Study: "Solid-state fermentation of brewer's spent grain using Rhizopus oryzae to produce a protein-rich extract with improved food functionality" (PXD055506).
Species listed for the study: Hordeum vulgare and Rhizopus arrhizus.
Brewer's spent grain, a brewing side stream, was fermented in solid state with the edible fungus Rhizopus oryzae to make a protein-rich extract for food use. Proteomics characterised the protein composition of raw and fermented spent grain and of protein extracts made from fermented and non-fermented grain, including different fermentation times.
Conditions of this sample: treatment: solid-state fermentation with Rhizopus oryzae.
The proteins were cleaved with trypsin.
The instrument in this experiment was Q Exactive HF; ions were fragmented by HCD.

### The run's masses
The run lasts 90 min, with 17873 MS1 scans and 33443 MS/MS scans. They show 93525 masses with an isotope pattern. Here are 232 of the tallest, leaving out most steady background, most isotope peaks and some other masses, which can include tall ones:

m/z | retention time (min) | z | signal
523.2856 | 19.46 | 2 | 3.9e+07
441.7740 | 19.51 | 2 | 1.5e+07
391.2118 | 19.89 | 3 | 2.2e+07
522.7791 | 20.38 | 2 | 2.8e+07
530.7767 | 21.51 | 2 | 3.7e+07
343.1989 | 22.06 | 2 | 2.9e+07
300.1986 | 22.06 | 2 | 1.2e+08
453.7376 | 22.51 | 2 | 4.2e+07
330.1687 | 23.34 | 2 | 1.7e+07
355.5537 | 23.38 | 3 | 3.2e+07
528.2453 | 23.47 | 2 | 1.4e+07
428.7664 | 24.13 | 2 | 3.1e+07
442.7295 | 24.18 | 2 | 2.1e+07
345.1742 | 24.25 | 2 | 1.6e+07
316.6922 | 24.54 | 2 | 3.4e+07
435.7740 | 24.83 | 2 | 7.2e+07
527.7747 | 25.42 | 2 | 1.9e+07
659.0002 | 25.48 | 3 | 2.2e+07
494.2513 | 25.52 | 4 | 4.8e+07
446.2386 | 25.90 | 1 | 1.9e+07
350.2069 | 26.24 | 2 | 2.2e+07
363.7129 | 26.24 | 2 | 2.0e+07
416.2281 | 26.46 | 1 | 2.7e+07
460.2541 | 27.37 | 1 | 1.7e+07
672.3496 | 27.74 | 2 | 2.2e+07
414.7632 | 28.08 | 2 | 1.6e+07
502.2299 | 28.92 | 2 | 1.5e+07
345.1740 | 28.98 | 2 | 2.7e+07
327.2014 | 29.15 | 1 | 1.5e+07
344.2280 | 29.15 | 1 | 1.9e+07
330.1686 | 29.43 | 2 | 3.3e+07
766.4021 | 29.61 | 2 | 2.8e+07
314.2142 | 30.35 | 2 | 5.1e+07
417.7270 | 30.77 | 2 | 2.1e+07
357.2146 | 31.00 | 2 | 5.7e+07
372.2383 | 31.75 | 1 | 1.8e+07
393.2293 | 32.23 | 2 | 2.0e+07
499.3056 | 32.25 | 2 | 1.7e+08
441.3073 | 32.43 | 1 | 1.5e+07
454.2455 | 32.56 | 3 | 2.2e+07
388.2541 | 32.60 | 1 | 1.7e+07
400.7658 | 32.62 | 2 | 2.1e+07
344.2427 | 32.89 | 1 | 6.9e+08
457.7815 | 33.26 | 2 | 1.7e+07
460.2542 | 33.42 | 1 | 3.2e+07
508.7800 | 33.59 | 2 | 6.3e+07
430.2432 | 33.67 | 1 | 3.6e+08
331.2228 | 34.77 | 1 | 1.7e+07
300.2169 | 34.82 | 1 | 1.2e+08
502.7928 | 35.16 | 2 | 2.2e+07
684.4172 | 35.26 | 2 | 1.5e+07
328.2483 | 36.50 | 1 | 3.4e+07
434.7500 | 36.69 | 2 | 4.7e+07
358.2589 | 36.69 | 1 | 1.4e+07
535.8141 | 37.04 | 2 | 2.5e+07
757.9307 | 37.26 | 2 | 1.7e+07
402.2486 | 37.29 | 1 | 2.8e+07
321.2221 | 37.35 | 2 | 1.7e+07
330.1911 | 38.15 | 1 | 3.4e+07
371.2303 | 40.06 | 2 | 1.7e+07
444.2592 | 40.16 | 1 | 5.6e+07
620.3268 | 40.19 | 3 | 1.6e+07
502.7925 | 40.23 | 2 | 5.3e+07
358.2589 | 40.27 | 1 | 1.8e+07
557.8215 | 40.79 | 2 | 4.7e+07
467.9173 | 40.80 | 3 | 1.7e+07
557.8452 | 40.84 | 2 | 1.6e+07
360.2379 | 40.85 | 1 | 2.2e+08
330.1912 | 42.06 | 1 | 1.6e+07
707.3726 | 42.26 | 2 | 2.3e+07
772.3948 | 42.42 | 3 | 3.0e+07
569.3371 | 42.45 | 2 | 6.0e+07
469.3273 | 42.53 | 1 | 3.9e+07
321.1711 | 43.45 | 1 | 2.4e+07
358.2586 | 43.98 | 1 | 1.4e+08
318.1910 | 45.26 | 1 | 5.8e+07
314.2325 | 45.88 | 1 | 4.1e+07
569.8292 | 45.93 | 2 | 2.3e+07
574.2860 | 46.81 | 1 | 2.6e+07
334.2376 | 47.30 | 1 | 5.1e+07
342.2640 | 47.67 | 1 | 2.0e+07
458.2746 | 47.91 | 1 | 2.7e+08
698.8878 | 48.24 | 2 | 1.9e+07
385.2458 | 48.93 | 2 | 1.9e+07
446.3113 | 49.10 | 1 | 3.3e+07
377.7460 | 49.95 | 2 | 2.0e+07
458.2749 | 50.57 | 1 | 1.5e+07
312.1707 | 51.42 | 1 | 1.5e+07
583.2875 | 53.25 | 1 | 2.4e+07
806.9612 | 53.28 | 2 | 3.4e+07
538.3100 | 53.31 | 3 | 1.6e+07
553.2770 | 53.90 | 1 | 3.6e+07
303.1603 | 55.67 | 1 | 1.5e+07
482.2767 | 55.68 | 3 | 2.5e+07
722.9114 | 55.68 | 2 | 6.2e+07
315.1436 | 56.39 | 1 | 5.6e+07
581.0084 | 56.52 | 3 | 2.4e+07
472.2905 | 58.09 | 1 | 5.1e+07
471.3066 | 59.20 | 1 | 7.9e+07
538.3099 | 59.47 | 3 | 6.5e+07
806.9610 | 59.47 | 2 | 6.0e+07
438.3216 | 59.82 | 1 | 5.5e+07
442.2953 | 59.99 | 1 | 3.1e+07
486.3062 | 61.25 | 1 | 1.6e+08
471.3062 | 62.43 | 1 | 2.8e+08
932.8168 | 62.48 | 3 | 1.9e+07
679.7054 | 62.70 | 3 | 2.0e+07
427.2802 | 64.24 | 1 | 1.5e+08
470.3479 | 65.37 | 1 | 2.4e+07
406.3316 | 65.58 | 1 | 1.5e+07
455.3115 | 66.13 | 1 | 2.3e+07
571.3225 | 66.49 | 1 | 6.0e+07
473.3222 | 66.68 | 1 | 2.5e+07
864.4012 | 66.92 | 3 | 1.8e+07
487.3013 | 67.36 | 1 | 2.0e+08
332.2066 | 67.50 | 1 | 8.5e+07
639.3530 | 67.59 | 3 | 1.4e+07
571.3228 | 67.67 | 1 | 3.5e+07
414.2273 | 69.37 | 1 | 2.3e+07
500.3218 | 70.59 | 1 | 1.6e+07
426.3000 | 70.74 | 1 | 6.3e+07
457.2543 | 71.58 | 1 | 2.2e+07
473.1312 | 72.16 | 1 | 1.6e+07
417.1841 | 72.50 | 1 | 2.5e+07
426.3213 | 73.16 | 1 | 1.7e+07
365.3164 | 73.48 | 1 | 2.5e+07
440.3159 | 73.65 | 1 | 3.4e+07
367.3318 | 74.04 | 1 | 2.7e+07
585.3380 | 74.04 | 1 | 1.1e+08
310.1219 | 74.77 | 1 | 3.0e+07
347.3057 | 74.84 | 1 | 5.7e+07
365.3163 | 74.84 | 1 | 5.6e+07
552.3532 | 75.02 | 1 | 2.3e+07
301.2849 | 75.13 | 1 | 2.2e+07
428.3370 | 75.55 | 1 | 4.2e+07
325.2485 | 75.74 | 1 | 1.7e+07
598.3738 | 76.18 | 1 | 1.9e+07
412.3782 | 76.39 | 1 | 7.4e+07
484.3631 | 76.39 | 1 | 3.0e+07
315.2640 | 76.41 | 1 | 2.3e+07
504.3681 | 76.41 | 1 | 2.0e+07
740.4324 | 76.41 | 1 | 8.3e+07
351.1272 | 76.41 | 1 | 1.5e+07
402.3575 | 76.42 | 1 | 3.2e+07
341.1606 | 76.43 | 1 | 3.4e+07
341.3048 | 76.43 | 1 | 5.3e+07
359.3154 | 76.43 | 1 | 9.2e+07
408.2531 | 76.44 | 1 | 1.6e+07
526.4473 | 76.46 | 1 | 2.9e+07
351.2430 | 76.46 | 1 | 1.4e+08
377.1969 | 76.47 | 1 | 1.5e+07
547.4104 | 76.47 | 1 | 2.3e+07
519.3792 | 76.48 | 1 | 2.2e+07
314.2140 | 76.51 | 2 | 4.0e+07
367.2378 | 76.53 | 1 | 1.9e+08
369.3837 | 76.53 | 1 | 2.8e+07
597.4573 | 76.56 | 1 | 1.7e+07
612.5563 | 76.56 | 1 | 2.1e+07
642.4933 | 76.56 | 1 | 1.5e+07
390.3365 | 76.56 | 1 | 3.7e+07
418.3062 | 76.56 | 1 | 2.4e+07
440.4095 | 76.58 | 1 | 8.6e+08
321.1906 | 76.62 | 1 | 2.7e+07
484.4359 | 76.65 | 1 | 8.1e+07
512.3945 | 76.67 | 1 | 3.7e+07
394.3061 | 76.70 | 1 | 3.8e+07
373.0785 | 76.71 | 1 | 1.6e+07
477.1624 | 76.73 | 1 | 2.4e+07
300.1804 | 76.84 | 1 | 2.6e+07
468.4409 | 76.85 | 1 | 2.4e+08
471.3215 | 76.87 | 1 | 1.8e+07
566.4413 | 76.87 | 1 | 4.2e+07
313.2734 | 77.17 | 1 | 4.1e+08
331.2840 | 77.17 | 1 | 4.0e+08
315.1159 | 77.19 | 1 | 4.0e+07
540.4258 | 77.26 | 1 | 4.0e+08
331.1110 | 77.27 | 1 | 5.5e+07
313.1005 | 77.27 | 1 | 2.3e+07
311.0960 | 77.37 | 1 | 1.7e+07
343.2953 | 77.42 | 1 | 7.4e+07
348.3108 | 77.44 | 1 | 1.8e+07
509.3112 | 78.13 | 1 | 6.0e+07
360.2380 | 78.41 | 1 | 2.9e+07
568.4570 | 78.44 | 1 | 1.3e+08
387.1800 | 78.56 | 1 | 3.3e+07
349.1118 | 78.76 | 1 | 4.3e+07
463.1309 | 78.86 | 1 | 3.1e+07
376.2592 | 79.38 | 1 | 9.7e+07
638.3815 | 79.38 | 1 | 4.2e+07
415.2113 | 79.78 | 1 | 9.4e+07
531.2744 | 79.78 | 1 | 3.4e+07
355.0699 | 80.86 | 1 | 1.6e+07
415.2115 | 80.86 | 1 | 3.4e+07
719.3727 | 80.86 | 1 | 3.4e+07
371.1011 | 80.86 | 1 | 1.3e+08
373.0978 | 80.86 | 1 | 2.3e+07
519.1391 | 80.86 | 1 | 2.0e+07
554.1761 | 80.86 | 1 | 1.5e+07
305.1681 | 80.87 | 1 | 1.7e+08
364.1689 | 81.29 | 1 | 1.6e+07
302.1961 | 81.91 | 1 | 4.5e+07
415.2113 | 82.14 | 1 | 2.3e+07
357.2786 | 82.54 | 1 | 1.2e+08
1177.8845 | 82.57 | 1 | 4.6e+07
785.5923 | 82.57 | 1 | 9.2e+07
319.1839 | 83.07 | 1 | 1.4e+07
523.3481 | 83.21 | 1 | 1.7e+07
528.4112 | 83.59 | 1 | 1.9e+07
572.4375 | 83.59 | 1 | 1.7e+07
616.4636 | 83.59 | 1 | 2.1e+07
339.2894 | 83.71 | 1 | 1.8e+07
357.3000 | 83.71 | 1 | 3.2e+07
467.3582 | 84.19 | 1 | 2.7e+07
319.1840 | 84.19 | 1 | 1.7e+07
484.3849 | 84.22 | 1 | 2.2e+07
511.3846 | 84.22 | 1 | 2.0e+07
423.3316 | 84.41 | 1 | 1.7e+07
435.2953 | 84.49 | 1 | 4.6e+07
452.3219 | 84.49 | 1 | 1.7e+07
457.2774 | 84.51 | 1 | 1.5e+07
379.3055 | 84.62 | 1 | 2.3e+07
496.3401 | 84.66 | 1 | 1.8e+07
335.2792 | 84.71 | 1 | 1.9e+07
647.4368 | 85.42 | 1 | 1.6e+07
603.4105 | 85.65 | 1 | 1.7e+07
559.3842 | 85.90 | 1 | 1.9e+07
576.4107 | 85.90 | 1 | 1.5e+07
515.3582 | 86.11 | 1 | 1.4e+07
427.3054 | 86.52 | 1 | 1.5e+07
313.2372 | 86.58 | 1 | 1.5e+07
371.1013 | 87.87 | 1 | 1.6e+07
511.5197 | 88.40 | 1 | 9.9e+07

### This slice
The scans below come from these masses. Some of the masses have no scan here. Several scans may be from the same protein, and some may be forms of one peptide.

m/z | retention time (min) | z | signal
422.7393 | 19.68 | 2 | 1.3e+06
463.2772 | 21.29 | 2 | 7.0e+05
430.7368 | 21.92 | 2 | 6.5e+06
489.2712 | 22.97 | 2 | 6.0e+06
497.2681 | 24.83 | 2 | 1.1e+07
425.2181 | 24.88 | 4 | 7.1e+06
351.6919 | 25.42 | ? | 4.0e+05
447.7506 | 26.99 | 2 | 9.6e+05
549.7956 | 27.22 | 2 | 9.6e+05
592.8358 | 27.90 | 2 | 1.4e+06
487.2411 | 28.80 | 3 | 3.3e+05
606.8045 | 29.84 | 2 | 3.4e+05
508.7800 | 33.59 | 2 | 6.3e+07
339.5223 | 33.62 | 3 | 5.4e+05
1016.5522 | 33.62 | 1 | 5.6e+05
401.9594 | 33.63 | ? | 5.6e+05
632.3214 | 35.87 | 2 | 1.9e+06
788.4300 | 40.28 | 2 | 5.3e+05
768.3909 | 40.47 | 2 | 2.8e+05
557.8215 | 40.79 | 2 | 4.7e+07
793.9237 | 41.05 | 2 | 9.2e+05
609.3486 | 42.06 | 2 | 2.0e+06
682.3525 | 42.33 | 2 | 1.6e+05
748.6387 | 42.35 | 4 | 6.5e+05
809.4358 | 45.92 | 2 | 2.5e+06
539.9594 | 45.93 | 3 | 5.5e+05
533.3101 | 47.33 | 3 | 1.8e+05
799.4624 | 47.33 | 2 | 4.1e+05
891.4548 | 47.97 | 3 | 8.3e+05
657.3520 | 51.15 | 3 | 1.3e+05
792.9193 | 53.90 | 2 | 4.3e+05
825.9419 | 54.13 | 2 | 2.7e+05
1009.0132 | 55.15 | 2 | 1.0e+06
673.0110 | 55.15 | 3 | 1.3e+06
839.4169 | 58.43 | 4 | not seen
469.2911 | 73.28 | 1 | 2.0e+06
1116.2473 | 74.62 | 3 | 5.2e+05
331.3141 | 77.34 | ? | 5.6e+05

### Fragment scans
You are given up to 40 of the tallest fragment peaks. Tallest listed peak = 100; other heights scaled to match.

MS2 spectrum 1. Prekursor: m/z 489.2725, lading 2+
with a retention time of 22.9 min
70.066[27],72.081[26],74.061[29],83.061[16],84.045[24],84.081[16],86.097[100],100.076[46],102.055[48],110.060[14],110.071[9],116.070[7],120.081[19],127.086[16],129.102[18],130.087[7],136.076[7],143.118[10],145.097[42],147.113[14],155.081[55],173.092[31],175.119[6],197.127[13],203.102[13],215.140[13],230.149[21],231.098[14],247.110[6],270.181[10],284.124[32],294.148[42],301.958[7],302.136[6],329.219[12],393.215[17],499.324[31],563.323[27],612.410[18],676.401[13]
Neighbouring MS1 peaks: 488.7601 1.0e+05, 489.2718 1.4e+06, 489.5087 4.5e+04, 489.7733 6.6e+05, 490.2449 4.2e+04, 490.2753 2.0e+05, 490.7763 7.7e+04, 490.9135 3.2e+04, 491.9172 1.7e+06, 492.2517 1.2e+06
Fragment assignments: {"147.113": "y1+", "294.148": "y2+", "393.215": "y3+", "563.323": "y5+", "676.401": "y6+", "173.092": "b2+", "302.136": "b3+", "129.102": "y1-H2O+", "130.087": "y1-NH3+", "230.149": "y2-CH4SO+", "329.219": "y3-CH4SO+", "499.324": "y5-CH4SO+", "612.410": "y6-CH4SO+", "155.081": "b2-H2O+", "284.124": "b3-H2O+", "145.097": "a2+", "203.102": "internal-TE-CO", "231.098": "internal-TE", "247.110": "internal-VM(ox)", "270.181": "internal-GIV", "72.081": "imm(V)", "74.061": "imm(T)", "84.045": "imm(E-H2O)", "84.081": "imm(K-NH3)", "86.097": "imm(L/I)", "102.055": "imm(E)"}
Possible sequences: {"ATEIGIVM(ox)K": "50%", "ATEIGLVM(ox)K": "50%"}
Leucine and isoleucine cannot be told apart here.
Source protein: Germin-like protein (LOC123451024, A0A8I7B6Q0, Hordeum vulgare)

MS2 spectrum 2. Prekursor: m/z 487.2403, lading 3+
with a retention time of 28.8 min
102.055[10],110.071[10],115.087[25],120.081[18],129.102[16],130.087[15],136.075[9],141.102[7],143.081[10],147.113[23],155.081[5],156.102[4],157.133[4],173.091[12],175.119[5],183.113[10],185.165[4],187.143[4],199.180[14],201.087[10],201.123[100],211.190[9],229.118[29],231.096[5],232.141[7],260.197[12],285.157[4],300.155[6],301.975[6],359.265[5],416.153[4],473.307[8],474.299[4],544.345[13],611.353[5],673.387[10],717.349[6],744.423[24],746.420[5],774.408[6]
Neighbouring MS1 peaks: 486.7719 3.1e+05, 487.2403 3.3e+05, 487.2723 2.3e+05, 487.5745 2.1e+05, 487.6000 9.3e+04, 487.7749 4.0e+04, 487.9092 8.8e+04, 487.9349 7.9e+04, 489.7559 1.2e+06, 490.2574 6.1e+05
Fragment assignments: {"147.113": "y1+", "359.265": "y3+", "611.353": "y5+", "774.408": "y6+", "143.081": "b2+", "129.102": "y1-H2O+", "130.087": "y1-NH3+", "115.087": "a2+", "416.153": "internal-YHD", "102.055": "imm(E)", "110.071": "imm(H)", "136.075": "imm(Y)"}
Possible sequences: {"AAEEADVYHDLVK": "99%"}
Source protein: Clathrin heavy chain (LOC123452830, A0A8I6XZV6, Hordeum vulgare) (or a close relative)

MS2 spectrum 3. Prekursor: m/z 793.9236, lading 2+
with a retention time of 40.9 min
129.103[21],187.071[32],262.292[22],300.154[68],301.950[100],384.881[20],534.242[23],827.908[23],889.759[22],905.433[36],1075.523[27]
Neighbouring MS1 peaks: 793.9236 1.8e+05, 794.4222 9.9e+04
Fragment assignments: {"534.242": "y5+", "905.433": "y9+", "1075.523": "y11+", "187.071": "b2+", "300.154": "b3+", "129.103": "y1-H2O+"}
Possible sequences: {"GELLVGIIGSNESGNK": "90%"}
Source protein: Germin-like protein (LOC123451024, A0A8I7B6Q0, Hordeum vulgare)

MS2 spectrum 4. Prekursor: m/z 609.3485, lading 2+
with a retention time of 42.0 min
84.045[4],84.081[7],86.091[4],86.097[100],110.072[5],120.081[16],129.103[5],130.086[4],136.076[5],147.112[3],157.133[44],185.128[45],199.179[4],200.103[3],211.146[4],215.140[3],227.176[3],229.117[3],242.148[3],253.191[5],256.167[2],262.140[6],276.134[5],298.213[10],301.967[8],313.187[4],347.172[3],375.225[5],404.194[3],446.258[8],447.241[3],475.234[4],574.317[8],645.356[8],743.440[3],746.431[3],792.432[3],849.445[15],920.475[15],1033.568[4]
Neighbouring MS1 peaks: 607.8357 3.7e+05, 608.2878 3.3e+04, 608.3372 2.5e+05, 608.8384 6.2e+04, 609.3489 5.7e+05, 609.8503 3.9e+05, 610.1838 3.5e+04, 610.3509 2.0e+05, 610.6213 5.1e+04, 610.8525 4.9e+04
Fragment assignments: {"147.112": "y1+", "262.140": "y2+", "375.225": "y3+", "446.258": "y4+", "574.317": "y6+", "645.356": "y7+", "792.432": "y8+", "849.445": "y9+", "920.475": "y10+", "1033.568": "y11+", "185.128": "b2+", "298.213": "b3+", "129.103": "y1-H2O+", "130.086": "y1-NH3+", "157.133": "a2+", "199.179": "internal-LL-CO", "200.103": "internal-AGA", "227.176": "internal-LL", "229.117": "internal-LD", "242.148": "internal-LAG", "256.167": "internal-AAL", "276.134": "internal-AGF", "313.187": "internal-GAAL", "347.172": "internal-AGFA", "84.081": "imm(K-NH3)", "86.097": "imm(L/I)", "120.081": "imm(F)"}
Possible sequences: {"ALLAGFAGAALDK": "99%"}
Source protein: CipC protein (G6F64_001226, A0A9P6XIU8, Rhizopus oryzae)

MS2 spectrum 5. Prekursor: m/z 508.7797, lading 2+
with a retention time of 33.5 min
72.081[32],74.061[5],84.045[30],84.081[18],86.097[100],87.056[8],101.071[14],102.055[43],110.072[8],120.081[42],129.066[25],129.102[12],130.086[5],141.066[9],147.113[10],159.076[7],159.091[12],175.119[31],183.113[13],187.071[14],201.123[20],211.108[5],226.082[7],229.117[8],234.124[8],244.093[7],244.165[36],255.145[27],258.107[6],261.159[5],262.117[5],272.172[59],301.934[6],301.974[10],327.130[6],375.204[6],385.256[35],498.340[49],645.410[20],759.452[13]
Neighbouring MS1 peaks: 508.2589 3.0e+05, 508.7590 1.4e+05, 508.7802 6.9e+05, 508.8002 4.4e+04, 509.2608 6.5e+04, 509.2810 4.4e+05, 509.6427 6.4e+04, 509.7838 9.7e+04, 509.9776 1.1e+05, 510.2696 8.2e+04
Fragment assignments: {"175.119": "y1+", "272.172": "y2+", "385.256": "y3+", "498.340": "y4+", "645.410": "y5+", "759.452": "y6+", "129.066": "b2+", "258.107": "b3+", "255.145": "y2-NH3+", "101.071": "a2+", "159.076": "internal-GE-CO", "187.071": "internal-GE", "226.082": "internal-EN-H2O", "234.124": "internal-NF-CO", "244.093": "internal-EN", "261.159": "internal-FL", "262.117": "internal-NF", "375.204": "internal-NFL", "84.045": "imm(E-H2O)", "86.097": "imm(L/I)", "87.056": "imm(N)", "102.055": "imm(E)", "120.081": "imm(F)"}
Possible sequences: {"AGENFLIPR": "99%"}
Source protein: Germin-like protein (LOC123451024, A0A8I7B6Q0, Hordeum vulgare)

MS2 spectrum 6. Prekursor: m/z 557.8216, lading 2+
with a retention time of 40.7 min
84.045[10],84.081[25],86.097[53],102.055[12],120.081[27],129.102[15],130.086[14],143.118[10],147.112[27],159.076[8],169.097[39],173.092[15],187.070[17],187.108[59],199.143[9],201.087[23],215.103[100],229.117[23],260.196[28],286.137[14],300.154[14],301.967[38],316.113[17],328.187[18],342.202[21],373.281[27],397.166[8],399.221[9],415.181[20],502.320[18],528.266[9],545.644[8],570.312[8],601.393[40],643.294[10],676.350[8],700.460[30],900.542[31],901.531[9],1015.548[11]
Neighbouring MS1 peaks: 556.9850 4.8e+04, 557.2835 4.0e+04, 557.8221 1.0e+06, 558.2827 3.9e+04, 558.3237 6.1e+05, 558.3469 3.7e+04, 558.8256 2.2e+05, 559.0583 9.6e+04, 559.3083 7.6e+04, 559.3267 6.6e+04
Fragment assignments: {"147.112": "y1+", "260.196": "y2+", "373.281": "y3+", "502.320": "y4+", "601.393": "y5+", "700.460": "y6+", "900.542": "y8+", "1015.548": "y9+", "215.103": "b2+", "286.137": "b3+", "415.181": "b4+", "129.102": "y1-H2O+", "130.086": "y1-NH3+", "397.166": "b4-H2O+", "187.108": "a2+", "159.076": "internal-DA-CO", "173.092": "internal-AE-CO", "187.070": "internal-DA", "199.143": "internal-VV", "201.087": "internal-AE", "229.117": "internal-EV", "300.154": "internal-AEV", "316.113": "internal-DAE", "328.187": "internal-EVV", "342.202": "internal-VEL", "399.221": "internal-AEVV", "84.045": "imm(E-H2O)", "84.081": "imm(K-NH3)", "86.097": "imm(L/I)", "102.055": "imm(E)"}
Possible sequences: {"VDAEVVELLK": "99%"}
Source protein: Germin-like protein (LOC123451024, A0A8I7B6Q0, Hordeum vulgare)

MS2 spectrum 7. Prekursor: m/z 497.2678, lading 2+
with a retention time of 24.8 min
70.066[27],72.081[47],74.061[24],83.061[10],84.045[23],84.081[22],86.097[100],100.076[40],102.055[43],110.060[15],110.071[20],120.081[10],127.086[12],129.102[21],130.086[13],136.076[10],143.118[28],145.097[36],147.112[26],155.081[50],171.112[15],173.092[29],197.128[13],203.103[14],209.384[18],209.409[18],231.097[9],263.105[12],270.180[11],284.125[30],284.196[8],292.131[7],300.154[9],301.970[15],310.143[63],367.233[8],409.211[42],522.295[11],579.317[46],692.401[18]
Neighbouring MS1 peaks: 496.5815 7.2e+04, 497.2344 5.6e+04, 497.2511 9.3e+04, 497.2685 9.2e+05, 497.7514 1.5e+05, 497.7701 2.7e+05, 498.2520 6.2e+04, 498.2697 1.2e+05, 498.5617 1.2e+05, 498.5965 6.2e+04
Fragment assignments: {"147.112": "y1+", "310.143": "y2+", "409.211": "y3+", "522.295": "y4+", "579.317": "y5+", "692.401": "y6+", "173.092": "b2+", "129.102": "y1-H2O+", "130.086": "y1-NH3+", "292.131": "y2-H2O+", "155.081": "b2-H2O+", "284.125": "b3-H2O+", "145.097": "a2+", "143.118": "internal-IG-CO", "171.112": "internal-IG", "203.103": "internal-TE-CO", "231.097": "internal-TE", "263.105": "internal-VM(diox)", "270.180": "internal-GIV", "284.196": "internal-IGI", "300.154": "internal-EIG", "72.081": "imm(V)", "74.061": "imm(T)", "84.045": "imm(E-H2O)", "84.081": "imm(K-NH3)", "86.097": "imm(L/I)", "102.055": "imm(E)"}
Possible sequences: {"ATEIGIVM(diox)K": "45%", "ATEIGLVM(diox)K": "45%"}
Leucine and isoleucine cannot be told apart here.
Source protein: Germin-like protein (LOC123451024, A0A8I7B6Q0, Hordeum vulgare)

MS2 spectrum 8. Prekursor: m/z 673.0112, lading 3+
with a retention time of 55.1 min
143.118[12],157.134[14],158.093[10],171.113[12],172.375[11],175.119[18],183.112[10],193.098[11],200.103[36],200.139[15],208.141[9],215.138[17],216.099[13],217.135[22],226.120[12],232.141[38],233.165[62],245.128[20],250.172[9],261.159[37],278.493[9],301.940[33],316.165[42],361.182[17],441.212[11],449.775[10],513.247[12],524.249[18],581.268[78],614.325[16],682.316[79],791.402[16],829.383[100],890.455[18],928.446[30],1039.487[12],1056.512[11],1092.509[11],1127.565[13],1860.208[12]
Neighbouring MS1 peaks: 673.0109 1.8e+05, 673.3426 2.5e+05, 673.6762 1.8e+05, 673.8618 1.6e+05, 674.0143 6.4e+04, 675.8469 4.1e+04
Fragment assignments: {"175.119": "y1+", "232.141": "y2+", "361.182": "y3+", "524.249": "y4+", "581.268": "y5+", "682.316": "y6+", "829.383": "y7+", "928.446": "y8+", "1056.512": "y9+", "261.159": "b2+", "791.402": "b7+", "158.093": "y1-NH3+", "1039.487": "y9-NH3+", "233.165": "a2+", "143.118": "internal-AV-CO", "171.113": "internal-AV", "200.103": "internal-AQ", "216.099": "internal-SQ", "217.135": "internal-PF-CO", "226.120": "internal-QP", "245.128": "internal-PF", "316.165": "internal-PFA"}
Possible sequences: {"FLSQPFAVAQVFTGYEGR": "99%"}
Source protein: ATP synthase subunit beta (G6F51_003277, A0A9P7CE34, Rhizopus oryzae)

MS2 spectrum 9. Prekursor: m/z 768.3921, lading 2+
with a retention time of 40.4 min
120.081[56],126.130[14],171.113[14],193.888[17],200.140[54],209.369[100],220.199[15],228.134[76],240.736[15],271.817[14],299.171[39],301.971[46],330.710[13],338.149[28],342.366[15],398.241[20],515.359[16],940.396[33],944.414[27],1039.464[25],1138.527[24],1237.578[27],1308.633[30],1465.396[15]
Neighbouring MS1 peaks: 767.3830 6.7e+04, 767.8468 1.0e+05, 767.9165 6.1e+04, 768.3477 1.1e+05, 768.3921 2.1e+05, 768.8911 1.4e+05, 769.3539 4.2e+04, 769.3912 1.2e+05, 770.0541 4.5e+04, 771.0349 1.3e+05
Fragment assignments: {"338.149": "y2+", "940.396": "y8+", "1039.464": "y9+", "1138.527": "y10+", "1308.633": "y12+", "228.134": "b2+", "299.171": "b3+", "398.241": "b4+", "200.140": "a2+", "171.113": "internal-AV"}
Possible sequences: {"NIAVVVGTITDDM(diox)R": "40%"}
Source protein: Predicted protein (F2D1K5, Hordeum vulgare), if the peptide is right

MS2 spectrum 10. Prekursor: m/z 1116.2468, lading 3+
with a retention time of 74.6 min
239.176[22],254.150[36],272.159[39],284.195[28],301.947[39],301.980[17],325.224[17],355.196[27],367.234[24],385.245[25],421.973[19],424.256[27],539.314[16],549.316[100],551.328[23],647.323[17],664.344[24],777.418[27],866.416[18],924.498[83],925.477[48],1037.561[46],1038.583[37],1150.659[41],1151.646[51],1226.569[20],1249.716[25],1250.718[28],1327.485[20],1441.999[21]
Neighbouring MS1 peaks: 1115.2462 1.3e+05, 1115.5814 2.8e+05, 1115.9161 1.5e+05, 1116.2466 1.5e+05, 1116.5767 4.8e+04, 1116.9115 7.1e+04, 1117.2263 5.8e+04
Fragment assignments: {"549.316": "y4+", "664.344": "y5+", "777.418": "y6+", "924.498": "y7+", "1037.561": "y8+", "1150.659": "y9+", "1249.716": "y10+", "284.195": "b3+", "385.245": "b4+", "647.323": "y5-NH3+", "367.234": "b4-H2O+", "424.256": "b5-H2O+", "254.150": "internal-LTG-H2O", "272.159": "internal-LTG", "1250.718": "y10+ 13C"}
Possible sequences: {"VALTGLTIAEYFRDDEGQDVLLFIDNIFR with an M+3 precursor": "85%"}
Source protein: ATP synthase subunit beta (G6F51_003277, A0A9P7CE34, Rhizopus oryzae)

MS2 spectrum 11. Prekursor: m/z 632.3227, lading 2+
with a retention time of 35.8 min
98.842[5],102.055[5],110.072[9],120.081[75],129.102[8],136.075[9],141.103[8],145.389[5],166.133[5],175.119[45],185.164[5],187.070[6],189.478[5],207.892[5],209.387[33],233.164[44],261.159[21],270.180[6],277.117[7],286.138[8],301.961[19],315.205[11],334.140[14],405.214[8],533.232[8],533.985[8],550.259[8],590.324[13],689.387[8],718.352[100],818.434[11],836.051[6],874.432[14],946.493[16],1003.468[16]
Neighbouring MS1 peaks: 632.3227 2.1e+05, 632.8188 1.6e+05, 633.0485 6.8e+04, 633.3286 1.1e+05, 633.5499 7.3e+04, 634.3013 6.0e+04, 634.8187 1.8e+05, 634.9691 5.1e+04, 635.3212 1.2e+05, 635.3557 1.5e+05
Fragment assignments: {"175.119": "y1+", "550.259": "y4+", "718.352": "y6+", "874.432": "y8+", "1003.468": "y9+", "261.159": "b2+", "533.232": "y4-NH3+", "233.164": "a2+", "187.070": "internal-EG", "277.117": "internal-FE", "286.138": "internal-EGV", "334.140": "internal-FEG", "102.055": "imm(E)", "120.081": "imm(F)", "136.075": "imm(Y)"}
Possible sequences: {"LFEGVPAPYDR": "90%"}
Source protein: 60S ribosomal protein L16 (G6F51_002539, A0A9P7CEW6, Rhizopus oryzae)

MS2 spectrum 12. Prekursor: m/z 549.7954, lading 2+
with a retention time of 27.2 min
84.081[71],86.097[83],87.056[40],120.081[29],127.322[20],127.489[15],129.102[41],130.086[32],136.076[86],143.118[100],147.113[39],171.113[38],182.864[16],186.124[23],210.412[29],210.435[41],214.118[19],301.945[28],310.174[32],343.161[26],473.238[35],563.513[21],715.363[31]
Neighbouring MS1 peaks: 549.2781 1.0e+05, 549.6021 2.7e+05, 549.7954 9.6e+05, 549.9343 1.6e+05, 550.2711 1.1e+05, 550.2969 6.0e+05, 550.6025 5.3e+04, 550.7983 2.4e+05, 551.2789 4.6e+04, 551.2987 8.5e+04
Fragment assignments: {"147.113": "y1+", "310.174": "y2+", "473.238": "y3+", "715.363": "y5+", "171.113": "b2+", "129.102": "y1-H2O+", "130.086": "y1-NH3+", "143.118": "a2+", "186.124": "internal-NV-CO", "214.118": "internal-NV", "343.161": "internal-NVE", "84.081": "imm(K-NH3)", "86.097": "imm(L/I)", "87.056": "imm(N)", "136.076": "imm(Y)"}
Possible sequences: {"VANVEIYYK": "99%"}
Source protein: Clathrin heavy chain (LOC123452830, A0A8I6XZV6, Hordeum vulgare)

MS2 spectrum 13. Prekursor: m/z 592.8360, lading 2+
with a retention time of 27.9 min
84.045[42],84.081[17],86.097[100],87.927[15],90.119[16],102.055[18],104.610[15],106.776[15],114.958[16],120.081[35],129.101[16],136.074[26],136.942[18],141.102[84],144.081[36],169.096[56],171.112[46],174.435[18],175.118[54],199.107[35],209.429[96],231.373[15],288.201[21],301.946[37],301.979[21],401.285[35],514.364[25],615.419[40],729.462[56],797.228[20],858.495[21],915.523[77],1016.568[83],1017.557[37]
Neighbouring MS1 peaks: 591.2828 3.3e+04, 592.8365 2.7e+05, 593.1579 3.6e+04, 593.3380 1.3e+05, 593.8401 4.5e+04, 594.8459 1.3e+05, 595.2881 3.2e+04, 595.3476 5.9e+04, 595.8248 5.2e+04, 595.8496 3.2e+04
Fragment assignments: {"175.118": "y1+", "288.201": "y2+", "401.285": "y3+", "514.364": "y4+", "615.419": "y5+", "729.462": "y6+", "858.495": "y7+", "915.523": "y8+", "1016.568": "y9+", "169.096": "b2+", "141.102": "a2+", "171.112": "internal-PT-CO", "199.107": "internal-PT", "84.045": "imm(E-H2O)", "86.097": "imm(L/I)", "102.055": "imm(E)"}
Possible sequences: {"APTGENTILLR": "99%"}
Source protein: Predicted protein (F2D1K5, Hordeum vulgare)

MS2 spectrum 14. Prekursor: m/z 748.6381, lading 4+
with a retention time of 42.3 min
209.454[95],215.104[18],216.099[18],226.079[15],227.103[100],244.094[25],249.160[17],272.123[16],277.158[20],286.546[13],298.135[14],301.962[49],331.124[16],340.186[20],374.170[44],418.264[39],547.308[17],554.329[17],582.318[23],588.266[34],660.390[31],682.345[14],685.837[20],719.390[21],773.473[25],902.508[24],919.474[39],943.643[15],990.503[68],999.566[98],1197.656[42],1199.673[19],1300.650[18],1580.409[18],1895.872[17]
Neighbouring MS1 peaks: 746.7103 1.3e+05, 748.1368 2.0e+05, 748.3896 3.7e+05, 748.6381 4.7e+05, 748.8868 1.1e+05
Fragment assignments: {"418.264": "y4+", "547.308": "y5+", "660.390": "y6+", "773.473": "y7+", "902.508": "y8+", "999.566": "y9+", "1197.656": "y11+", "216.099": "b2+", "719.390": "b6+", "919.474": "b8+", "990.503": "b9+", "682.345": "b12++", "1300.650": "y24-H2O++", "215.104": "internal-VD", "227.103": "internal-PE", "272.123": "internal-AEA", "331.124": "internal-DQS", "340.186": "internal-PEI", "374.170": "internal-PEF", "588.266": "internal-PEFVD"}
Possible sequences: {"SQRPIHAEAPEFVDQSPTPEILETGIK with an M+2 precursor": "90%"}
Source protein: ATP synthase subunit beta (G6F51_003277, A0A9P7CE34, Rhizopus oryzae)

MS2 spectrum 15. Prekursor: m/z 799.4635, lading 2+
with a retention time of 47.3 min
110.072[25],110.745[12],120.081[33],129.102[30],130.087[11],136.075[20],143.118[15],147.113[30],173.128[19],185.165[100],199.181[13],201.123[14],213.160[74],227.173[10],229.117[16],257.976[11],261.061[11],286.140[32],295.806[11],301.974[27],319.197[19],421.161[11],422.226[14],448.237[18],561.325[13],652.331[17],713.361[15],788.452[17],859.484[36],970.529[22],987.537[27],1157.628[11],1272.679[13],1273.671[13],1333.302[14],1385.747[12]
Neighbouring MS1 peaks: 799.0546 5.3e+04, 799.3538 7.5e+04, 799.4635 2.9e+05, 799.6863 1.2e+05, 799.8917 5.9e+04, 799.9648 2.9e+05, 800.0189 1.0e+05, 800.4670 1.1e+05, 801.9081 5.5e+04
Fragment assignments: {"147.113": "y1+", "319.197": "y3+", "448.237": "y4+", "561.325": "y5+", "788.452": "y7+", "859.484": "y8+", "987.537": "y9+", "1272.679": "y12+", "213.160": "b2+", "129.102": "y1-H2O+", "130.087": "y1-NH3+", "201.123": "y2-NH3+", "185.165": "a2+", "229.117": "internal-LD", "286.140": "internal-LDG"}
Possible sequences: {"VLLDGIQANLLETAK": "99%"}
Source protein: proline--tRNA ligase (F2CTR2, Hordeum vulgare)

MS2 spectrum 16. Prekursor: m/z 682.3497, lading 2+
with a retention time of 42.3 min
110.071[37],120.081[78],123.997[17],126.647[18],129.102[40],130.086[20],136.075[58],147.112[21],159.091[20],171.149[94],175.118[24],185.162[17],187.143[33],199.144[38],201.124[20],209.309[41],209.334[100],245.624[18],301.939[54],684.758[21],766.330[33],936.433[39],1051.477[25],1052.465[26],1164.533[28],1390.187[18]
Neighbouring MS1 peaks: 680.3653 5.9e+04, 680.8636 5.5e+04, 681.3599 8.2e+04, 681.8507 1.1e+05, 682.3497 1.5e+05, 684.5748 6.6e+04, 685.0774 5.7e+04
Fragment assignments: {"175.118": "y1+", "766.330": "y6+", "936.433": "y8+", "1051.477": "y9+", "1164.533": "y10+", "199.144": "b2+", "171.149": "a2+", "120.081": "imm(F)"}
Possible sequences: {"VVLDGIFADEER with an M+1 precursor": "90%"}
Source protein: Uncharacterized protein (G6F51_006242, A0A9P7CAT3, Rhizopus oryzae)

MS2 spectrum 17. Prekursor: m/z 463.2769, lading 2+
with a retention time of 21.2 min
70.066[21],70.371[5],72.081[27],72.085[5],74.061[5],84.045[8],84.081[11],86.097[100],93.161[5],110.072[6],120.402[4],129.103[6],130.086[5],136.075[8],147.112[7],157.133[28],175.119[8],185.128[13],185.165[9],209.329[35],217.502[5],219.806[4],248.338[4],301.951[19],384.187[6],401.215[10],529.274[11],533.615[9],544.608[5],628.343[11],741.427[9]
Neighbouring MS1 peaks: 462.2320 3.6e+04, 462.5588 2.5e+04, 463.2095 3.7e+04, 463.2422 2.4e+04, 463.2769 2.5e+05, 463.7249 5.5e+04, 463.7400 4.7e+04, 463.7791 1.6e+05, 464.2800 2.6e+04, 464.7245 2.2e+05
Fragment assignments: {"175.119": "y1+", "401.215": "y3+", "529.274": "y4+", "628.343": "y5+", "741.427": "y6+", "185.128": "b2+", "384.187": "y3-NH3+", "157.133": "a2+", "70.066": "imm(P)", "72.081": "imm(V)", "84.045": "imm(E-H2O)", "86.097": "imm(L/I)"}
Possible sequences: {"AIIVQPER": "98%"}
Source protein: pyruvate decarboxylase (LOC123448899, F2DH57, Hordeum vulgare)

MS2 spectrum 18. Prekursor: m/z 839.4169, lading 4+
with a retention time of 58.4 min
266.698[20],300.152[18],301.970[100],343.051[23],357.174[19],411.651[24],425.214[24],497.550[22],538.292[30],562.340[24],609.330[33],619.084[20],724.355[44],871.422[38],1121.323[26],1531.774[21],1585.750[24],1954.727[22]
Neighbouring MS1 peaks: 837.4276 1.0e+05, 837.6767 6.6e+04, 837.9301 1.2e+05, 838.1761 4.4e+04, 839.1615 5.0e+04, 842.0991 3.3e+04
Fragment assignments: {"425.214": "y3+", "538.292": "y4+", "609.330": "y5+", "724.355": "y6+", "871.422": "y7+", "300.152": "b3+", "1531.774": "b15+"}
Possible sequences: {"LDALAGSHPIEVDVNHVDEIDEIFDAISYR with an M+2 precursor": "90%"}
Source protein: Aminopeptidase (LOC123406363, F2DMV0, Hordeum vulgare)

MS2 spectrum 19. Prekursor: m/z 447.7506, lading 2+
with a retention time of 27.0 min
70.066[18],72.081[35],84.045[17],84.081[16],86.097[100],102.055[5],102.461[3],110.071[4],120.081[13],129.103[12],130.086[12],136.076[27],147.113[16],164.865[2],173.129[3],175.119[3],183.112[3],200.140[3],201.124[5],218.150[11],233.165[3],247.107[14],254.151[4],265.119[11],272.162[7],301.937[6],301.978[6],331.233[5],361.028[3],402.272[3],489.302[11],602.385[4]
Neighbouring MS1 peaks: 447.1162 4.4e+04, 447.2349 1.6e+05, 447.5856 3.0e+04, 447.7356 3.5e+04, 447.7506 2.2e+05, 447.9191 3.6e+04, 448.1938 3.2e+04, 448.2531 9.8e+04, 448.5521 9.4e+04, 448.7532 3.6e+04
Fragment assignments: {"147.113": "y1+", "218.150": "y2+", "331.233": "y3+", "402.272": "y4+", "489.302": "y5+", "602.385": "y6+", "129.103": "y1-H2O+", "130.086": "y1-NH3+", "200.140": "y2-H2O+", "201.124": "y2-NH3+", "102.055": "a1+", "265.119": "a2+", "254.151": "internal-LSA-H2O", "272.162": "internal-LSA", "84.045": "imm(E-H2O)", "84.081": "imm(K-NH3)", "86.097": "imm(L/I)", "136.076": "imm(Y)"}
Possible sequences: {"EYLSALAK": "99%"}
Source protein: pyruvate decarboxylase (LOC123448899, F2DH57, Hordeum vulgare)

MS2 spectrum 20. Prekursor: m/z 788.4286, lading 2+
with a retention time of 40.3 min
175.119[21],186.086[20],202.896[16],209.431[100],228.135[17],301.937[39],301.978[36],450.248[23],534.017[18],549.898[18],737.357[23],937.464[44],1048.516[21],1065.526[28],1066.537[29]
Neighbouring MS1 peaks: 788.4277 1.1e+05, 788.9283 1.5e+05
Fragment assignments: {"175.119": "y1+", "450.248": "y3+", "737.357": "y6+", "937.464": "y8+", "1065.526": "y9+", "1048.516": "y9-NH3+", "1066.537": "y9+ 13C"}
Possible sequences: {"LGVQLQTVATDFQR": "90%"}
Source protein: Proteasome subunit beta (LOC123403355, F2DLL1, Hordeum vulgare)

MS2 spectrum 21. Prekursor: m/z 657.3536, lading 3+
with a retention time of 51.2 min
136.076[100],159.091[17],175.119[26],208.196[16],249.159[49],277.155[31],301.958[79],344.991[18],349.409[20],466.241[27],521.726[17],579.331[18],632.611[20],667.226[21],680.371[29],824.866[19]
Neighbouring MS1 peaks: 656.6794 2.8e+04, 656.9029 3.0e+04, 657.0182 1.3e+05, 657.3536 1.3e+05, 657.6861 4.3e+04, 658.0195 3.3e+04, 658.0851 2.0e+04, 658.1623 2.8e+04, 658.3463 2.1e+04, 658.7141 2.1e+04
Fragment assignments: {"175.119": "y1+", "466.241": "y3+", "579.331": "y4+", "680.371": "y5+", "277.155": "b2+", "249.159": "a2+", "136.076": "imm(Y)"}
Possible sequences: {"LYIGLSGLASDAQTLYQR with an M+1 precursor": "90%"}
Source protein: Proteasome subunit beta (LOC123403355, F2DLL1, Hordeum vulgare)

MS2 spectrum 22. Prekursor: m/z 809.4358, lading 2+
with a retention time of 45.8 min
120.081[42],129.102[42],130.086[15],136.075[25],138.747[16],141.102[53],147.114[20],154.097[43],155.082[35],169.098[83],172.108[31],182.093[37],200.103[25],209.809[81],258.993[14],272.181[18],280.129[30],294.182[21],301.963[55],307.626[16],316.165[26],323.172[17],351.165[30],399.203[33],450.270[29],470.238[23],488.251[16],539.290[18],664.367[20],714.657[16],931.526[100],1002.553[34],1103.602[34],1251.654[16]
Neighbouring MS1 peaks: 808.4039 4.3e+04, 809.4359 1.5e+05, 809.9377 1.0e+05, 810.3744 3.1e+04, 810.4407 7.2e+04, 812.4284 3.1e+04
Fragment assignments: {"147.114": "y1+", "294.182": "y2+", "450.270": "y4+", "664.367": "y6+", "931.526": "y9+", "1002.553": "y10+", "1103.602": "y11+", "200.103": "b2+", "129.102": "y1-H2O+", "130.086": "y1-NH3+", "182.093": "b2-H2O+", "280.129": "b3-NH3+", "351.165": "b4-NH3+", "172.108": "a2+", "141.102": "internal-AP-CO", "169.098": "internal-AP", "316.165": "internal-PAF", "488.251": "internal-PAFTA", "120.081": "imm(F)"}
Possible sequences: {"QAPAFTAPAVVDGVFK": "99%"}
Source protein: thioredoxin-dependent peroxiredoxin (G6F51_002603, A0A9P6YJJ7, Rhizopus oryzae)

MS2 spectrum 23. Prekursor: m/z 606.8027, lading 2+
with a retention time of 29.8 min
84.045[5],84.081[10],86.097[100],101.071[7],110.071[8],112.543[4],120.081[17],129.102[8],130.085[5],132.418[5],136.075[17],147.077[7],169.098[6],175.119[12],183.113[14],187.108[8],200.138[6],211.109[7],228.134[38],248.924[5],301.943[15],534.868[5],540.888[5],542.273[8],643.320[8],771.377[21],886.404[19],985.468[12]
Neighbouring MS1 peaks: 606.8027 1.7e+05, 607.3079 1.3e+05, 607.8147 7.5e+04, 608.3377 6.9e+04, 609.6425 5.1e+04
Fragment assignments: {"175.119": "y1+", "542.273": "y4+", "643.320": "y5+", "771.377": "y6+", "886.404": "y7+", "985.468": "y8+", "228.134": "b2+", "211.109": "b2-NH3+", "200.138": "a2+", "84.045": "imm(Q-NH3)", "86.097": "imm(L/I)", "101.071": "imm(Q)", "120.081": "imm(F)", "136.075": "imm(Y)"}
Possible sequences: {"LNVDQTGFYR": "99%"}
Source protein: Aminopeptidase (LOC123406363, F2DMV0, Hordeum vulgare)

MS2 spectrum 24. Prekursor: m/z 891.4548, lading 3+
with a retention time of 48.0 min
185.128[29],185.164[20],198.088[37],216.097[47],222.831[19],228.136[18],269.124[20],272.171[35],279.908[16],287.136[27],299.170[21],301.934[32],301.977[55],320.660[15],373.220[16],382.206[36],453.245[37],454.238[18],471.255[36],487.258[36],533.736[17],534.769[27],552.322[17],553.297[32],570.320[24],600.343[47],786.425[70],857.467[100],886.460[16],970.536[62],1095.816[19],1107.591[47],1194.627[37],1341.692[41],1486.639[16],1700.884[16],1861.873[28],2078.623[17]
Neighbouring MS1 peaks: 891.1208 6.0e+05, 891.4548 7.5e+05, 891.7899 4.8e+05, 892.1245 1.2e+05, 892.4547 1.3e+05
Fragment assignments: {"272.171": "y2+", "373.220": "y3+", "487.258": "y4+", "600.343": "y5+", "786.425": "y6+", "857.467": "y7+", "970.536": "y8+", "1107.591": "y9+", "1194.627": "y10+", "1341.692": "y11+", "185.128": "b2+", "299.170": "b3+", "471.255": "b5+", "570.320": "b6+", "382.206": "b4-H2O+", "453.245": "b5-H2O+", "552.322": "b6-H2O+", "553.297": "b6-NH3+", "198.088": "internal-NT-H2O", "216.097": "internal-NT", "269.124": "internal-NTA-H2O", "287.136": "internal-NTA"}
Possible sequences: {"ALNTAVIGASTDSEFSHLAWINTPR with an M+1 precursor": "99%"}
Source protein: thioredoxin-dependent peroxiredoxin (G6F51_002603, A0A9P6YJJ7, Rhizopus oryzae)

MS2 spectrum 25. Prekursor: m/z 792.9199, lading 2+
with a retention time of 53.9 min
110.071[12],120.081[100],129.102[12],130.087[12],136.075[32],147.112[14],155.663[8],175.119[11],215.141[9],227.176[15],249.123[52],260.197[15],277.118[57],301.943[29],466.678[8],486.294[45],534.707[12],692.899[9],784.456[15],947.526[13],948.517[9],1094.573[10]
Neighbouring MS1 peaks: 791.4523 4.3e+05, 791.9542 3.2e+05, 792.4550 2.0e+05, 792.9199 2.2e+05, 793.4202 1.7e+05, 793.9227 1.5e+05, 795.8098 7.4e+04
Fragment assignments: {"147.112": "y1+", "260.197": "y2+", "486.294": "y4+", "784.456": "y7+", "947.526": "y8+", "1094.573": "y9+", "277.118": "b2+", "129.102": "y1-H2O+", "130.087": "y1-NH3+", "249.123": "a2+", "215.141": "internal-LT", "120.081": "imm(F)", "136.075": "imm(Y)"}
Possible sequences: {"FELTFYALNPELK": "99%"}
Source protein: argininosuccinate synthase (LOC123442236, A0A8I7B3H4, Hordeum vulgare)

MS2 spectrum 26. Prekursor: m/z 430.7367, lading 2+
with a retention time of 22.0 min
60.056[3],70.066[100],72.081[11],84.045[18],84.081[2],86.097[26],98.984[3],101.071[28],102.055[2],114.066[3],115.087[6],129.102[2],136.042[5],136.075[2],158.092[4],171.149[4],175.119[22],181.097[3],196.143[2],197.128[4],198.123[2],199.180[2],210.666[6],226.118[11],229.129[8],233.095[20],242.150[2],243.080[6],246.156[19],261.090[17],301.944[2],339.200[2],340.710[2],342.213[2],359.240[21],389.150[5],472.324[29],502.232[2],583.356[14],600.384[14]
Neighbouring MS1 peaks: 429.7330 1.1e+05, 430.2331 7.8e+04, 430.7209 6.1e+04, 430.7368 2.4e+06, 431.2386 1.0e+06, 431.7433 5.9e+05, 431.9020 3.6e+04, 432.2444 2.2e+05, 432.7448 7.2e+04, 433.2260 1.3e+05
Fragment assignments: {"175.119": "y1+", "246.156": "y2+", "359.240": "y3+", "472.324": "y4+", "600.384": "y5+", "261.090": "b2+", "389.150": "b3+", "502.232": "b4+", "158.092": "y1-NH3+", "229.129": "y2-NH3+", "342.213": "y3-NH3+", "583.356": "y5-NH3+", "340.710": "y6-NH3++", "243.080": "b2-H2O+", "136.042": "a1+", "233.095": "a2+", "198.123": "internal-PQ-CO", "226.118": "internal-PQ", "242.150": "internal-QL", "339.200": "internal-PQL", "70.066": "imm(P)", "84.045": "imm(Q-NH3)", "86.097": "imm(L/I)", "101.071": "imm(Q)"}
Possible sequences: {"M(diox)PQLIAR": "85%"}
Source protein: B hordein (Q2XQF0, Hordeum vulgare)

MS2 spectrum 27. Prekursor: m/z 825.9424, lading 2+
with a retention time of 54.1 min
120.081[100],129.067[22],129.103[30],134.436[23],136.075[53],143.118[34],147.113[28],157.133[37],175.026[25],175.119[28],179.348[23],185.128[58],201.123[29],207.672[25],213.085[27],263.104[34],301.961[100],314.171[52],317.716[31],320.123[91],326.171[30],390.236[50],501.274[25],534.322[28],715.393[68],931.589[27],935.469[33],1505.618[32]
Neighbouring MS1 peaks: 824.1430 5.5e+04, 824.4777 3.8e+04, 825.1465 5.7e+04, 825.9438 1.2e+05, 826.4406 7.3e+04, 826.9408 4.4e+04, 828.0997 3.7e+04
Fragment assignments: {"147.113": "y1+", "390.236": "y4+", "715.393": "y7+", "935.469": "y9+", "263.104": "b2+", "320.123": "b3+", "129.103": "y1-H2O+", "201.123": "internal-IS", "213.085": "internal-PD", "326.171": "internal-PDI", "120.081": "imm(F)", "136.075": "imm(Y)"}
Possible sequences: {"FDGILGLGYPDISVGK": "90%"}
Source protein: Aspartic proteinase (LOC123423347, M0YDP9, Hordeum vulgare)

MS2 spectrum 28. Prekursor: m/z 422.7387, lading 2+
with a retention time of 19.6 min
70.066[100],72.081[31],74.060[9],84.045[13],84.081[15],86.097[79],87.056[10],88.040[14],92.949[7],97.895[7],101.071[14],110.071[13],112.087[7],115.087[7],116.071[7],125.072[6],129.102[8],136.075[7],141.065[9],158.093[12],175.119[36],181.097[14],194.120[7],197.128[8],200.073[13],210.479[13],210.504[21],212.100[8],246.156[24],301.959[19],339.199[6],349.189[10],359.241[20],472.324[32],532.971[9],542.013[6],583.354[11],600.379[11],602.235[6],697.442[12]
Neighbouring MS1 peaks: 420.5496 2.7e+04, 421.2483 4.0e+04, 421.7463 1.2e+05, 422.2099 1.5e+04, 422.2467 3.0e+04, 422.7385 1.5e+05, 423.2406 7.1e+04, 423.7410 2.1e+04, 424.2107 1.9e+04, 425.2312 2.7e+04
Compared with scan 26, the neutral mass is about 16.00 Da lighter. The peaks in common include that scan's y1+, y2+, y3+, y4+ and y5+.
Fragment assignments: {"175.119": "y1+", "246.156": "y2+", "359.241": "y3+", "472.324": "y4+", "600.379": "y5+", "697.442": "y6+", "158.093": "y1-NH3+", "583.354": "y5-NH3+", "181.097": "b2-CH4SO+", "70.066": "imm(P)", "84.045": "imm(Q-NH3)", "86.097": "imm(L/I)", "101.071": "imm(Q)", "112.087": "imm(R-NH3)"}
Possible sequences: {"M(ox)PQLIAR": "99%"}
Source protein: B hordein (Q2XQF0, Hordeum vulgare)

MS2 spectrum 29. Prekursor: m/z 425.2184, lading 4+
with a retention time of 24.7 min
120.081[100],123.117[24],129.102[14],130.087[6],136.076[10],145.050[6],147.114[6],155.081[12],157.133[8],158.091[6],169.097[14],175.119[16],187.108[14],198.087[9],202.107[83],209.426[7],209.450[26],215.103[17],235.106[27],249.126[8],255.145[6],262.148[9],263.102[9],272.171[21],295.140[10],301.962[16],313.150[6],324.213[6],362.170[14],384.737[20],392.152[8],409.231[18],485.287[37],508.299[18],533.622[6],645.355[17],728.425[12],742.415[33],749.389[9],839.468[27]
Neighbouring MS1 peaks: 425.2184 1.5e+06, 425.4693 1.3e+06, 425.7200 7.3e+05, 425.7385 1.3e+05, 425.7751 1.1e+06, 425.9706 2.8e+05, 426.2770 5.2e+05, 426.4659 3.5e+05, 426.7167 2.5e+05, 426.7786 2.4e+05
Fragment assignments: {"175.119": "y1+", "272.171": "y2+", "409.231": "y3+", "508.299": "y4+", "645.355": "y5+", "742.415": "y6+", "839.468": "y7+", "215.103": "b2+", "362.170": "b3+", "158.091": "y1-NH3+", "255.145": "y2-NH3+", "187.108": "a2+", "155.081": "internal-PG", "169.097": "internal-AP", "235.106": "internal-DF-CO", "263.102": "internal-DF", "295.140": "internal-TNP-H2O", "313.150": "internal-TNP", "120.081": "imm(F)"}
Possible sequences: {"VDFAPGGTNPPHVHPR": "99%"}
Source protein: Germin-like protein (LOC123451024, A0A8I7B6Q0, Hordeum vulgare)

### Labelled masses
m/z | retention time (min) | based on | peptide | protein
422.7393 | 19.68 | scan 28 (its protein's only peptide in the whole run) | M(ox)PQLIAR | B hordein (Q2XQF0) (rests on one peptide)
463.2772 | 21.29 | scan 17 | AIIVQPER | pyruvate decarboxylase (F2DH57)
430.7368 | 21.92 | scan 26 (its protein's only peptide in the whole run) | M(diox)PQLIAR | B hordein (Q2XQF0) (rests on one peptide)
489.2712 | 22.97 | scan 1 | ATEIGIVM(ox)K (I or L uncertain) | Germin-like protein (A0A8I7B6Q0)
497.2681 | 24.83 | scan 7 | ATEIGIVM(diox)K (I or L uncertain) | Germin-like protein (A0A8I7B6Q0)
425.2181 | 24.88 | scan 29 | VDFAPGGTNPPHVHPR | Germin-like protein (A0A8I7B6Q0)
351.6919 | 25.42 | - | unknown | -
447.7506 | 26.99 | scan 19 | EYLSALAK | pyruvate decarboxylase (F2DH57)
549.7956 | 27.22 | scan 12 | VANVEIYYK | Clathrin heavy chain (A0A8I6XZV6)
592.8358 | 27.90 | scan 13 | APTGENTILLR | Predicted protein (F2D1K5)
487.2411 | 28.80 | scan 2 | AAEEADVYHDLVK | Clathrin heavy chain (A0A8I6XZV6) (or a close relative)
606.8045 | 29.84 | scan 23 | LNVDQTGFYR | Aminopeptidase (F2DMV0)
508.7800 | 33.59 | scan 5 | AGENFLIPR | Germin-like protein (A0A8I7B6Q0)
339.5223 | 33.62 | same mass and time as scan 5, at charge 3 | AGENFLIPR | Germin-like protein (A0A8I7B6Q0)
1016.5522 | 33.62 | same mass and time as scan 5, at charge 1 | AGENFLIPR | Germin-like protein (A0A8I7B6Q0)
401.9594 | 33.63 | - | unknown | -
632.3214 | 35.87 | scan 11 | LFEGVPAPYDR | 60S ribosomal protein L16 (A0A9P7CEW6)
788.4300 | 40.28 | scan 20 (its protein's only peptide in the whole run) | LGVQLQTVATDFQR | Proteasome subunit beta (F2DLL1) (rests on one peptide)
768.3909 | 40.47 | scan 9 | NIAVVVGTITDDM(diox)R (only a guess) | Predicted protein (F2D1K5), if the peptide is right
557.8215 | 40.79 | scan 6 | VDAEVVELLK | Germin-like protein (A0A8I7B6Q0)
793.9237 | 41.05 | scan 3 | GELLVGIIGSNESGNK | Germin-like protein (A0A8I7B6Q0)
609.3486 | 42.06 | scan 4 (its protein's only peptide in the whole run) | ALLAGFAGAALDK | CipC protein (A0A9P6XIU8) (rests on one peptide)
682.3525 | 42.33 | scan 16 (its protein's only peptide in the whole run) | VVLDGIFADEER with an M+1 precursor | Uncharacterized protein (A0A9P7CAT3) (rests on one peptide)
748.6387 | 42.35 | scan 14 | SQRPIHAEAPEFVDQSPTPEILETGIK with an M+2 precursor | ATP synthase subunit beta (A0A9P7CE34)
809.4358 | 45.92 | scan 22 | QAPAFTAPAVVDGVFK | thioredoxin-dependent peroxiredoxin (A0A9P6YJJ7)
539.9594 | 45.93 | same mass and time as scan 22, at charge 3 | QAPAFTAPAVVDGVFK | thioredoxin-dependent peroxiredoxin (A0A9P6YJJ7)
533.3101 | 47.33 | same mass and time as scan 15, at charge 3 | VLLDGIQANLLETAK | proline--tRNA ligase (F2CTR2)
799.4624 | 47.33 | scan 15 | VLLDGIQANLLETAK | proline--tRNA ligase (F2CTR2)
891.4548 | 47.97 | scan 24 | ALNTAVIGASTDSEFSHLAWINTPR with an M+1 precursor | thioredoxin-dependent peroxiredoxin (A0A9P6YJJ7)
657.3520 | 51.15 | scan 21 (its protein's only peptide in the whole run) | LYIGLSGLASDAQTLYQR with an M+1 precursor | Proteasome subunit beta (F2DLL1) (rests on one peptide)
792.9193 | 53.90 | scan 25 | FELTFYALNPELK | argininosuccinate synthase (A0A8I7B3H4)
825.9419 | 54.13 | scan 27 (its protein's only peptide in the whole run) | FDGILGLGYPDISVGK | Aspartic proteinase (M0YDP9) (rests on one peptide)
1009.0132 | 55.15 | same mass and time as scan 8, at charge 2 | FLSQPFAVAQVFTGYEGR | ATP synthase subunit beta (A0A9P7CE34)
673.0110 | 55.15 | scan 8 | FLSQPFAVAQVFTGYEGR | ATP synthase subunit beta (A0A9P7CE34)
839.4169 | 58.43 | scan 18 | LDALAGSHPIEVDVNHVDEIDEIFDAISYR with an M+2 precursor | Aminopeptidase (F2DMV0)
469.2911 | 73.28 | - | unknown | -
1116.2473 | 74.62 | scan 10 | VALTGLTIAEYFRDDEGQDVLLFIDNIFR with an M+3 precursor | ATP synthase subunit beta (A0A9P7CE34)
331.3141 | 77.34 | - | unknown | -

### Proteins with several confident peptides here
- Scans 1, 3, 5, 6, 7 and 29: 5 peptides of Germin-like protein (LOC123451024, A0A8I7B6Q0, Hordeum vulgare). These scans cover residues 102-142, 150-158 and 210-219 of its 230 residues.
- Scans 2 and 12: 2 peptides of Clathrin heavy chain (LOC123452830, A0A8I6XZV6, Hordeum vulgare). These scans cover residues 1224-1236 and 1479-1487 of its 1776 residues. 1 of the peptides could also come from a close relative.
- Scans 8, 10 and 14: 3 peptides of ATP synthase subunit beta (G6F51_003277, A0A9P7CE34, Rhizopus oryzae). These scans cover residues 144-170, 263-291 and 444-461 of its 511 residues.
- Scans 17 and 19: 2 peptides of pyruvate decarboxylase (LOC123448899, F2DH57, Hordeum vulgare). These scans cover residues 347-354 and 370-377 of its 606 residues.
- Scans 18 and 23: 2 peptides of Aminopeptidase (LOC123406363, F2DMV0, Hordeum vulgare). These scans cover residues 372-401 and 539-548 of its 879 residues.
- Scans 20 and 21: 2 peptides of Proteasome subunit beta (LOC123403355, F2DLL1, Hordeum vulgare). These scans cover residues 28-41 and 49-66 of its 204 residues.
- Scans 22 and 24: 2 peptides of thioredoxin-dependent peroxiredoxin (G6F51_002603, A0A9P6YJJ7, Rhizopus oryzae). These scans cover residues 8-23 and 64-88 of its 195 residues.